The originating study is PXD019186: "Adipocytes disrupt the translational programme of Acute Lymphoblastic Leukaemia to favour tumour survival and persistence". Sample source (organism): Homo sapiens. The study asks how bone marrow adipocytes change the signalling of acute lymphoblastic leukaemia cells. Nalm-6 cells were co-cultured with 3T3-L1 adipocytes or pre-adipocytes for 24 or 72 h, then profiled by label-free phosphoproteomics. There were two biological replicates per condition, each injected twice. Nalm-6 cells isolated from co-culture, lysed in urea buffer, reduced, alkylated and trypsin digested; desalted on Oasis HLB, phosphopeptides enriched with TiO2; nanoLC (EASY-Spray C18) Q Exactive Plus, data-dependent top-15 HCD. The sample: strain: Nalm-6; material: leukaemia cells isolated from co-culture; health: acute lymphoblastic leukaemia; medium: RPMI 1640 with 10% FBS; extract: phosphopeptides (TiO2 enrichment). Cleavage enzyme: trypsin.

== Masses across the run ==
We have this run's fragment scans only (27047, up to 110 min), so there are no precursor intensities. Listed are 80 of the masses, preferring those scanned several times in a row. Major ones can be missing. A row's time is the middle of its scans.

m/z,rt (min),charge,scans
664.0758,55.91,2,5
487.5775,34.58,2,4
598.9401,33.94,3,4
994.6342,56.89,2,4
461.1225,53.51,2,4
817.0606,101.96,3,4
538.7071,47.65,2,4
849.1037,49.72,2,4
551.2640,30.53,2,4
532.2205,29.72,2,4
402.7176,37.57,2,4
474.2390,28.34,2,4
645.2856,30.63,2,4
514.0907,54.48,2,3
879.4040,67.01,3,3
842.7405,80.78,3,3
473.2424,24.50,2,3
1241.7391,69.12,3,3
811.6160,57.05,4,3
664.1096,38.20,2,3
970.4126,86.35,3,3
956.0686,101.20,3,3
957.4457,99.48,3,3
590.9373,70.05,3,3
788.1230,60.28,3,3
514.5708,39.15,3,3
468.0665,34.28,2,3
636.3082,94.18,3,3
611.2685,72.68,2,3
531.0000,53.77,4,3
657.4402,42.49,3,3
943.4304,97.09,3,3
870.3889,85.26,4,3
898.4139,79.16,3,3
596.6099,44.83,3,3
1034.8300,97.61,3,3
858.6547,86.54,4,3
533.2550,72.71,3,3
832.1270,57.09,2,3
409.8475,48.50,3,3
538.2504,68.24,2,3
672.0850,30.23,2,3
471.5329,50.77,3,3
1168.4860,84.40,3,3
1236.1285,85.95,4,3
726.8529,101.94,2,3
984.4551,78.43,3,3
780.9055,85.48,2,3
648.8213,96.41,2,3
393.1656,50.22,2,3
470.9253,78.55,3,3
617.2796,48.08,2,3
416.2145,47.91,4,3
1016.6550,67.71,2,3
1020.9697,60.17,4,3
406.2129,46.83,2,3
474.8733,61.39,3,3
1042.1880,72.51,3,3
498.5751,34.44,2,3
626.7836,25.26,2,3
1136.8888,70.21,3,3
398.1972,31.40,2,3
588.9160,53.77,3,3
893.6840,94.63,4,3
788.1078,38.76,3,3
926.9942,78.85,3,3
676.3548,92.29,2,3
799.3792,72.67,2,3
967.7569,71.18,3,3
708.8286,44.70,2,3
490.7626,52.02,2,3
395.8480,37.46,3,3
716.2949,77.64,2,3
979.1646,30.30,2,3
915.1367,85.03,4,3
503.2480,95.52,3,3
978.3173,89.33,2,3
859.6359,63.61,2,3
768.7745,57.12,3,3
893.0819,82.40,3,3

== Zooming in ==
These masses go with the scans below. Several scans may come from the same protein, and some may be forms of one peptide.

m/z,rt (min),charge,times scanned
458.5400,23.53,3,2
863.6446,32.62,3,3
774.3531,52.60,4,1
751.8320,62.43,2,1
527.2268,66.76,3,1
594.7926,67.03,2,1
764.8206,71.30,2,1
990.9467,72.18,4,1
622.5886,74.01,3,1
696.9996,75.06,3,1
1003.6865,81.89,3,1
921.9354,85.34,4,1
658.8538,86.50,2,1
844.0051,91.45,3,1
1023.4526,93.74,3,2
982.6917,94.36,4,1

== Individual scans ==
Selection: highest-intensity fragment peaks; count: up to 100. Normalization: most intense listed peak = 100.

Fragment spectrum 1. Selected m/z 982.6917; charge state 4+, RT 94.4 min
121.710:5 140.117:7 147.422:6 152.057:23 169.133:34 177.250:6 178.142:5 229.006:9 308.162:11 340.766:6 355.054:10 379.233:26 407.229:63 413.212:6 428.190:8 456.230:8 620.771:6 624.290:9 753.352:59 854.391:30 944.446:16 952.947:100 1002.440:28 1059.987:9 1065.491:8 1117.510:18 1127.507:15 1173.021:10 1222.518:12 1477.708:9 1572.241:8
Marked peaks:
| m/z | ion |
|---|---|
| 413.212 | y3 +HEK |
| 753.352 | y6 +PQD |
| 854.391 | y7 +T |
| 1477.708 | y13 |
| 308.162 | b3 +(-17.03)-QVP |
| 407.229 | b4 +V |
| 952.947 | y18-98^2 |
| 1117.510 | y22-98^2 |
| 379.233 | a4 |
| 428.190 | internal GQNQ |
| 456.230 | internal PVMQ |
Hits: {"(-17.03)-QVPVMQGTGMQGASIQGGSQPGGFS(+79.97)PGQNQVTPQDHEK": "low, 60%", "something unlisted": "low, 40%"}
Protein: Cleavage stimulation factor subunit 2 (CSTF2, P33240), if the peptide is right

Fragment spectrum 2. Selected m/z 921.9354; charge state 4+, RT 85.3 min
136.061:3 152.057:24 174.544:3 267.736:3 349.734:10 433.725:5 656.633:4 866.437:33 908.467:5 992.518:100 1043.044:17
Marked peaks:
| m/z | ion |
|---|---|
| 866.437 | y7 |
| 433.725 | y7^2 |
| 992.518 | y17^2 |
| 1043.044 | y18^2 +T |
Hits: {"ITSVS(+79.97)TGNLC(+57.02)TEEQTPPPRPEAYPIPTQTYTR": "very low, 15%", "ITS(+79.97)VSTGNLC(+57.02)TEEQTPPPRPEAYPIPTQTYTR": "very low, 15%", "IT(+79.97)SVSTGNLC(+57.02)TEEQTPPPRPEAYPIPTQTYTR": "very low, 10%", "ITSVSTGNLC(+57.02)T(+79.97)EEQTPPPRPEAYPIPTQTYTR": "very low, 10%", "something unlisted": "low, 50%"}
Positional isomers that this scan does not fully resolve.
Protein: Afadin (AFDN, P55196), if the peptide is right

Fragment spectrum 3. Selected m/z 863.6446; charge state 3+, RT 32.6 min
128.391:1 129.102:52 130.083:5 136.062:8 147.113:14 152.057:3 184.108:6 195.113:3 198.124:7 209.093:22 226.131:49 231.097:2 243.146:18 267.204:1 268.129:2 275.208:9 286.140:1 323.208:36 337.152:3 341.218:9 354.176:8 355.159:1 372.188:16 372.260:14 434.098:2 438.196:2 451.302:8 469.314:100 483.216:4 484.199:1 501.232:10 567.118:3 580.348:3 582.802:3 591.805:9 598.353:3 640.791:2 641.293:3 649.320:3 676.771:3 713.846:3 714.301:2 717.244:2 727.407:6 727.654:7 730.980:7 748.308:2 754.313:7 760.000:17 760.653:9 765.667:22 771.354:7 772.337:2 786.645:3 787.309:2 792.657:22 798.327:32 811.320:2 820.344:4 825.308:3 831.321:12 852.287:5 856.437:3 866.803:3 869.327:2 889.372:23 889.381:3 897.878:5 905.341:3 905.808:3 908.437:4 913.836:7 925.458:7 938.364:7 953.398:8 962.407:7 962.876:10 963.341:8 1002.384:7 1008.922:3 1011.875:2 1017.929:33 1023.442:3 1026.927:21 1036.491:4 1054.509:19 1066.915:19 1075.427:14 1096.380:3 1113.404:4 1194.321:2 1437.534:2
Marked peaks: no ion series assigned
Hits: no reliable match

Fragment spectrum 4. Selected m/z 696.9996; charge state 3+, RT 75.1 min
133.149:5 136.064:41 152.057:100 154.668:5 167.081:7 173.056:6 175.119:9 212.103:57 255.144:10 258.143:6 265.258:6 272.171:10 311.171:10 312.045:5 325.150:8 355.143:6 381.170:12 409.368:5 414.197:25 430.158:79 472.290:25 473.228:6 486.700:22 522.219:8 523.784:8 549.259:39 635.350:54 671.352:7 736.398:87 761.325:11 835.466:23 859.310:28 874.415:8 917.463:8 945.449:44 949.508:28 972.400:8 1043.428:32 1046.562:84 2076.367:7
Marked peaks:
| m/z | ion |
|---|---|
| 175.119 | y1 +R |
| 272.171 | y2 +P |
| 472.290 | y4 +SL |
| 635.350 | y5 +Y |
| 736.398 | y6 +T |
| 835.466 | y7 +V |
| 949.508 | y8 +N |
| 1046.562 | y9 +P |
| 523.784 | y9^2 |
| 859.310 | b7 |
| 430.158 | b7^2 |
| 972.400 | b8 +L |
| 486.700 | b8^2 |
| 1043.428 | b9 +A |
| 522.219 | b9^2 |
| 255.144 | y2-17 |
| 761.325 | b7-98 |
| 381.170 | b7-98^2 |
| 874.415 | b8-98 |
| 945.449 | b9-98 |
| 473.228 | b9-98^2 |
| 212.103 | internal PN |
| 311.171 | internal PNV |
Hits: {"ARHDS(+79.97)PDLAPNVTYSLPR": "high, 99%"}
Protein: BUD13 homolog (BUD13, Q9BRD0)

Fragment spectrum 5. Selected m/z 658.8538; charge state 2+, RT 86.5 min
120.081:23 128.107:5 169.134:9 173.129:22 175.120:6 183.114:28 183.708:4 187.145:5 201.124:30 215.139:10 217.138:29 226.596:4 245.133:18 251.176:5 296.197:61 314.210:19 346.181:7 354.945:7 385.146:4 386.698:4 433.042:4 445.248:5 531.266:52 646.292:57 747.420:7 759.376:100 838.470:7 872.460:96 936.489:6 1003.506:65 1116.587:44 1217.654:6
Marked peaks:
| m/z | ion |
|---|---|
| 175.120 | y1 +R |
| 531.266 | y4 +QNN |
| 646.292 | y5 +D |
| 759.376 | y6 +L |
| 872.460 | y7 +L |
| 1003.506 | y8 +M |
| 1116.587 | y9 +L |
| 201.124 | b2 +VT |
| 314.210 | b3 +L |
| 445.248 | b4 +M |
| 183.114 | b2-18 |
| 296.197 | b3-18 |
| 173.129 | a2 |
| 187.145 | internal TL-28 |
| 215.139 | internal TL |
| 217.138 | internal LM-28 |
| 245.133 | internal LM |
| 346.181 | internal TLM |
Hits: {"VTLMLLDQNNR": "high, 99%"}
Protein: TNF receptor-associated factor 2 (TRAF2, Q12933)

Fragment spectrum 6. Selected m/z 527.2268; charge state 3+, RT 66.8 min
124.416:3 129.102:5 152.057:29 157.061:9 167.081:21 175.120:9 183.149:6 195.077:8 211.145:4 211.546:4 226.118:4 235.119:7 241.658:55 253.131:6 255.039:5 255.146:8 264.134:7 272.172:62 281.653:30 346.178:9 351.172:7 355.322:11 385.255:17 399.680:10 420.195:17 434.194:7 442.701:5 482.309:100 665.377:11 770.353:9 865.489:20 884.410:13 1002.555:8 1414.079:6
Marked peaks:
| m/z | ion |
|---|---|
| 175.120 | y1 +R |
| 272.172 | y2 +P |
| 385.255 | y3 +L |
| 482.309 | y4 +P |
| 241.658 | y4^2 |
| 255.039 | b2 +SS(+79.97) |
| 255.146 | y2-17 |
| 665.377 | y6-98 |
| 865.489 | y8-98 |
| 1002.555 | y9-98 |
| 157.061 | b2-98 |
| 183.149 | internal PL-28 |
| 211.145 | internal PL |
| 226.118 | internal PQ |
Hits: {"SS(+79.97)PQHSLS(+79.97)NPLPR": "medium, 65%", "S(+79.97)SPQHSLS(+79.97)NPLPR": "very low, 15%", "SS(+79.97)PQHS(+79.97)LSNPLPR": "very low, 10%"}
Positional isomers that this scan does not fully resolve.
Protein: Serine/threonine-protein kinase tousled-like 2 (TLK2, Q86UE8)

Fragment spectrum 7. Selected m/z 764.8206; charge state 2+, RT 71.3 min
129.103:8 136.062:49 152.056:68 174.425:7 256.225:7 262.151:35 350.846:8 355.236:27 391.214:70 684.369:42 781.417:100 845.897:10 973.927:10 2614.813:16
Marked peaks:
| m/z | ion |
|---|---|
| 262.151 | y2 +SR |
| 684.369 | y6 |
| 781.417 | y7 +P |
| 391.214 | y7^2 |
Hits: {"ARS(+79.97)WS(+79.97)PPPEVSR": "fairly high, 90%"}
Protein: Acetyl-coenzyme A synthetase, cytoplasmic (ACSS2, Q9NR19)

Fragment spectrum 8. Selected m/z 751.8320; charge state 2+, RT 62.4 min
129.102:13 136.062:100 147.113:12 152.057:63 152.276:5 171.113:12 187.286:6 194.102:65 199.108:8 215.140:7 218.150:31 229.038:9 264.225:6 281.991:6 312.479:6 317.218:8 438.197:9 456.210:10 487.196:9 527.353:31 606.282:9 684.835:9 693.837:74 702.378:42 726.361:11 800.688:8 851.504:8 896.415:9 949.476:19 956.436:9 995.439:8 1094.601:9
Marked peaks:
| m/z | ion |
|---|---|
| 147.113 | y1 +K |
| 218.150 | y2 +A |
| 317.218 | y3 +V |
| 527.353 | y5 +PL |
| 949.476 | y9 |
| 199.108 | b2 +TP |
| 129.102 | y1-18 |
| 851.504 | y9-98 |
| 456.210 | b5-98 |
| 171.113 | a2 |
Hits: {"TPTSS(+79.97)PASS(+79.97)PLVAK": "low, 40%", "TPTS(+79.97)SPASS(+79.97)PLVAK": "very low, 15%", "T(+79.97)PTSSPASS(+79.97)PLVAK": "very low, 10%", "TPTSS(+79.97)PAS(+79.97)SPLVAK": "very low, 10%", "something unlisted": "very low, 25%"}
Positional isomers that this scan does not fully resolve.
Protein: Ribosomal RNA processing protein 1 homolog B (RRP1B, Q14684), if the peptide is right

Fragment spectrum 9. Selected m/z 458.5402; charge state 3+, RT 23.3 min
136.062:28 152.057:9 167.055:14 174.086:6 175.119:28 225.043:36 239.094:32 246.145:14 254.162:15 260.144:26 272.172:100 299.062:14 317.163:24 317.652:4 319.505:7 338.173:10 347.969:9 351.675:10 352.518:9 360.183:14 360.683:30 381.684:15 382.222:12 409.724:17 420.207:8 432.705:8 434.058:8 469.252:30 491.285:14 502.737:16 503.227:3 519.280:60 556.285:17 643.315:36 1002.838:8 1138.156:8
Marked peaks:
| m/z | ion |
|---|---|
| 175.119 | y1 +R |
| 272.172 | y2 +P |
| 254.162 | b2 +RP |
| 382.222 | b3 +Q |
| 519.280 | b4 +H |
| 260.144 | b4^2 |
| 317.163 | b5^2 +N |
| 360.683 | b6^2 +S |
| 432.705 | b8^2 +SG |
| 469.252 | y5-98 |
| 556.285 | y6-98 |
| 643.315 | y7-98 |
| 351.675 | b6-18^2 |
| 502.737 | b10-98^2 |
| 491.285 | a4 |
Hits: {"RPQHNSSGAS(+79.97)PR": "high, 99%"}
Protein: BUD13 homolog (BUD13, Q9BRD0)

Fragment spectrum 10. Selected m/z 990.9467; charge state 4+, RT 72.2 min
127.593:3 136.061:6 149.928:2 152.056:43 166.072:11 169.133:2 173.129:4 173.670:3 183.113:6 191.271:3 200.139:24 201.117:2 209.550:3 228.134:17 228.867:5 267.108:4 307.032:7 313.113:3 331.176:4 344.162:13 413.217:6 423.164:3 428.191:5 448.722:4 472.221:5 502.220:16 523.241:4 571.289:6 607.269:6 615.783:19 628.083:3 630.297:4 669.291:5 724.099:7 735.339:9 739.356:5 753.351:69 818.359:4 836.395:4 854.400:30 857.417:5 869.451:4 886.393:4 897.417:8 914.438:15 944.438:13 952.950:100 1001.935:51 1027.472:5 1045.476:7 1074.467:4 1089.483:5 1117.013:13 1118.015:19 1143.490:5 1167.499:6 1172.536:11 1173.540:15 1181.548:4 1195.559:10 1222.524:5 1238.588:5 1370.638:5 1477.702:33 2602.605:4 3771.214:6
Marked peaks:
| m/z | ion |
|---|---|
| 413.217 | y3 +HEK |
| 753.351 | y6 +PQD |
| 854.400 | y7 +T |
| 1195.559 | y10 +NQV |
| 1477.702 | y13 +PGQ |
| 739.356 | y13^2 |
| 1001.935 | y18^2 |
| 228.134 | b2 +QV |
| 571.289 | b5 +PVM(+15.99) |
| 857.417 | b8 +QGT |
| 914.438 | b9 +G |
| 1045.476 | b10 +M |
| 1173.540 | b11 +Q |
| 735.339 | y6-18 |
| 836.395 | y7-18 |
| 952.950 | y18-98^2 |
| 1181.548 | y23-98^2 |
| 897.417 | b9-17 |
| 1027.472 | b10-18 |
| 200.139 | a2 |
| 267.108 | internal HE |
| 344.162 | internal PVM(+15.99) |
| 428.191 | internal GQNQ |
| 472.221 | internal PVM(+15.99)Q |
Hits: {"QVPVM(+15.99)QGTGMQGASIQGGSQPGGFS(+79.97)PGQNQVTPQDHEK": "fairly high, 90%"}
Protein: Cleavage stimulation factor subunit 2 (CSTF2, P33240)

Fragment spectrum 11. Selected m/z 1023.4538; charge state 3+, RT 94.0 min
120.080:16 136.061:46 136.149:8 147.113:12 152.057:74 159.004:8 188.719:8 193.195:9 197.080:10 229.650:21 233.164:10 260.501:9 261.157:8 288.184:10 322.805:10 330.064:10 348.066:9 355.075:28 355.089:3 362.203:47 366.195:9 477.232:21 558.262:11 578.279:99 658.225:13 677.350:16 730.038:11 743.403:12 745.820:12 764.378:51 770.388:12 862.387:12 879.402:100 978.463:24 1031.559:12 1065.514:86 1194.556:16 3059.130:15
Marked peaks:
| m/z | ion |
|---|---|
| 147.113 | y1 +K |
| 362.203 | y3 +SQ |
| 477.232 | y4 +D |
| 578.279 | y5 +T |
| 677.350 | y6 +V |
| 764.378 | y7 +S |
| 879.402 | y8 +D |
| 978.463 | y9 +V |
| 1065.514 | y10 +S |
| 1194.556 | y11 +E |
| 261.157 | b2 +LF |
| 862.387 | y8-17 |
| 233.164 | a2 |
| 120.080 | imm F |
Hits: {"LFS(+79.97)GTQISTIAESEDSQESVDSVTDSQK": "very low, 25%", "LFSGTQIS(+79.97)TIAESEDSQESVDSVTDSQK": "very low, 20%", "LFSGT(+79.97)QISTIAESEDSQESVDSVTDSQK": "very low, 15%", "LFSGTQISTIAESEDS(+79.97)QESVDSVTDSQK": "very low, 10%", "something unlisted": "very low, 30%"}
Positional isomers that this scan does not fully resolve.
Protein: Isoform 2 of Cyclic AMP-responsive element-binding protein 1 (CREB1, P16220-1) (or a close relative), if the peptide is right

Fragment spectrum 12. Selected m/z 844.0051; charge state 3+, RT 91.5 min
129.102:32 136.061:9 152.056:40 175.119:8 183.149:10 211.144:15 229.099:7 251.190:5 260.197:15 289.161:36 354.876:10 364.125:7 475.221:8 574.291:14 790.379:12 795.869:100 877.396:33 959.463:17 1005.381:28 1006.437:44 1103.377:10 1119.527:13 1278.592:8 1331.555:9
Marked peaks:
| m/z | ion |
|---|---|
| 175.119 | y1 +R |
| 289.161 | y2 +N |
| 475.221 | y4 +AD |
| 574.291 | y5 +V |
| 790.379 | y7 +SE |
| 877.396 | y8 +S |
| 1006.437 | y9 +E |
| 1119.527 | y10 +I |
| 1103.377 | b10-98 |
Hits: {"GHDEGS(+79.97)S(+79.97)LEEPLIESSEVADNR": "fairly high, 90%"}
Protein: Zinc finger protein Helios (IKZF2, Q9UKS7)

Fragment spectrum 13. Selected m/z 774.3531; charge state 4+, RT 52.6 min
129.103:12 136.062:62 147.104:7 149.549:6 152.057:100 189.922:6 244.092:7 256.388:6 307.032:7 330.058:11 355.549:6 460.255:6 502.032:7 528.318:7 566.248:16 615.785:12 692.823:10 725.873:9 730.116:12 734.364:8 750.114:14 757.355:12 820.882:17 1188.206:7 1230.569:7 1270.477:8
Marked peaks:
| m/z | ion |
|---|---|
| 528.318 | y5 |
| 566.248 | b10^2 |
| 1230.569 | b11 +V |
| 615.785 | b11^2 |
| 692.823 | b13^2 +PG |
| 820.882 | b15^2 +QQ |
| 129.103 | y1-18 |
Hits: {"RSS(+79.97)PSARPPDVPGQQPQAAKS(+79.97)PS(+79.97)PVQGK": "low, 40%", "RSSPS(+79.97)ARPPDVPGQQPQAAKS(+79.97)PS(+79.97)PVQGK": "very low, 10%", "RS(+79.97)SPSARPPDVPGQQPQAAKS(+79.97)PS(+79.97)PVQGK": "very low, 10%", "something unlisted": "low, 40%"}
Positional isomers that this scan does not fully resolve.
Protein: E3 ubiquitin-protein ligase ZFP91 (ZFP91, Q96JP5), if the peptide is right

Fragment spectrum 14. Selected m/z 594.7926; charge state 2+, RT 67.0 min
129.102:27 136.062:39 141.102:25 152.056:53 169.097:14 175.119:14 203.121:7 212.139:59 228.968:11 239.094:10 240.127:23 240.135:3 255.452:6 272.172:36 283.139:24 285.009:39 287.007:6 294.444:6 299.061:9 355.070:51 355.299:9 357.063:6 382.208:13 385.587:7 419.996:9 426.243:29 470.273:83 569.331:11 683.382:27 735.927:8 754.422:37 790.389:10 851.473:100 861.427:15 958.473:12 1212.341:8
Marked peaks:
| m/z | ion |
|---|---|
| 175.119 | y1 +R |
| 272.172 | y2 +P |
| 470.273 | y4 +PT |
| 683.382 | y6 +NV |
| 754.422 | y7 +A |
| 851.473 | y8 +P |
| 426.243 | y8^2 |
| 240.135 | b3-98 |
| 141.102 | internal PA-28 |
| 169.097 | internal PA |
| 283.139 | internal PAN |
| 382.208 | internal PANV |
Hits: {"GS(+79.97)LPANVPTPR": "high, 99%"}
Protein: Cleavage stimulation factor subunit 2 (CSTF2, P33240)

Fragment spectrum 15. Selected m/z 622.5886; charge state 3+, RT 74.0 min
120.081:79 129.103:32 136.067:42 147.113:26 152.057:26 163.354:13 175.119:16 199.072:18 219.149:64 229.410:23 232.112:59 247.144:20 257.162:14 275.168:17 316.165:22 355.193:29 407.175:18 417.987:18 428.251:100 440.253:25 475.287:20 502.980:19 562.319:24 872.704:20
Marked peaks:
| m/z | ion |
|---|---|
| 147.113 | y1 +K |
| 275.168 | y2 +Q |
| 475.287 | y4 +SL |
| 562.319 | y5 +S |
| 247.144 | b2 +VF |
| 407.175 | b3 +C(+57.02) |
| 129.103 | y1-18 |
| 257.162 | y2-18 |
| 219.149 | a2 |
| 120.081 | imm F |
Hits: {"VFC(+57.02)VEEEDS(+79.97)ESSLQK": "fairly high, 90%"}
Protein: Ribosomal RNA processing protein 1 homolog B (RRP1B, Q14684)

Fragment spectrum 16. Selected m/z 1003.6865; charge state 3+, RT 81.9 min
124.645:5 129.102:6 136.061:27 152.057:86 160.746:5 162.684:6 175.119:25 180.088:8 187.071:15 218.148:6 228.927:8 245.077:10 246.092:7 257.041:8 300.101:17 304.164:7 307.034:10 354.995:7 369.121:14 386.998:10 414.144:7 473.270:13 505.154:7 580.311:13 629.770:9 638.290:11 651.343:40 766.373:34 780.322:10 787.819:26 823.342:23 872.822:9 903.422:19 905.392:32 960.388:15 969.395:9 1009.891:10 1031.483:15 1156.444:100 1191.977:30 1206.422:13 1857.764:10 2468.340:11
Marked peaks:
| m/z | ion |
|---|---|
| 175.119 | y1 +R |
| 304.164 | y2 +E |
| 580.311 | y4 +YL |
| 651.343 | y5 +A |
| 766.373 | y6 +D |
| 903.422 | y7 +H |
| 1031.483 | y8 +Q |
| 638.290 | y10^2 +ED |
| 187.071 | b2 +EG |
| 629.770 | y10-17^2 |
| 787.819 | y13-98^2 |
| 823.342 | y14-98^2 |
| 969.395 | y16-98^2 |
| 300.101 | b3-18 |
| 414.144 | b4-18 |
Hits: {"EGMNPS(+79.97)YDEYADS(+79.97)DEDQHDAYLER": "medium, 65%", "EGMNPSY(+79.97)DEYADS(+79.97)DEDQHDAYLER": "very low, 30%"}
Positional isomers that this scan does not fully resolve.
Protein: FACT complex subunit SSRP1 (SSRP1, Q08945)

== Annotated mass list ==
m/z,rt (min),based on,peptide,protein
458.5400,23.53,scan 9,RPQHNSSGAS(+79.97)PR,BUD13
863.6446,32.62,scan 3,unknown,-
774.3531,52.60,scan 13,RSS(+79.97)PSARPPDVPGQQPQAAKS(+79.97)PS(+79.97)PVQGK (only a guess),"ZFP91, if the peptide is right"
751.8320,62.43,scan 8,TPTSS(+79.97)PASS(+79.97)PLVAK (only a guess),"RRP1B, if the peptide is right"
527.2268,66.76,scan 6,SS(+79.97)PQHSLS(+79.97)NPLPR (site uncertain),TLK2
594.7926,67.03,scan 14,GS(+79.97)LPANVPTPR,CSTF2
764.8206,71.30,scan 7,ARS(+79.97)WS(+79.97)PPPEVSR,ACSS2
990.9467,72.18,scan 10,QVPVM(+15.99)QGTGMQGASIQGGSQPGGFS(+79.97)PGQNQVTPQDHEK,CSTF2
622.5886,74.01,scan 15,VFC(+57.02)VEEEDS(+79.97)ESSLQK,RRP1B
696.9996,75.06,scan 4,ARHDS(+79.97)PDLAPNVTYSLPR,BUD13
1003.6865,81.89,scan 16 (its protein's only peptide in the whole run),EGMNPS(+79.97)YDEYADS(+79.97)DEDQHDAYLER (site uncertain),SSRP1 (rests on one peptide)
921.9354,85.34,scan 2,ITSVS(+79.97)TGNLC(+57.02)TEEQTPPPRPEAYPIPTQTYTR (only a guess),"AFDN, if the peptide is right"
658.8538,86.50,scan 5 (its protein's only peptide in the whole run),VTLMLLDQNNR,TRAF2 (rests on one peptide)
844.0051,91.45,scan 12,GHDEGS(+79.97)S(+79.97)LEEPLIESSEVADNR,IKZF2
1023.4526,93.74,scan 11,LFS(+79.97)GTQISTIAESEDSQESVDSVTDSQK (only a guess),"CREB1 (or a close relative), if the peptide is right"
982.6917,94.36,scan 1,(-17.03)-QVPVMQGTGMQGASIQGGSQPGGFS(+79.97)PGQNQVTPQDHEK (uncertain),"CSTF2, if the peptide is right"

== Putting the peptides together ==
- Scans 4 and 9: 2 peptides of BUD13 homolog (BUD13, Q9BRD0). These scans cover residues 205-216 and 267-284 of its 619 residues.
- Scans 10 and 14: 2 peptides of Cleavage stimulation factor subunit 2 (CSTF2, P33240). These scans cover residues 309-319 and 500-537 of its 577 residues. Scan 1 may belong here too.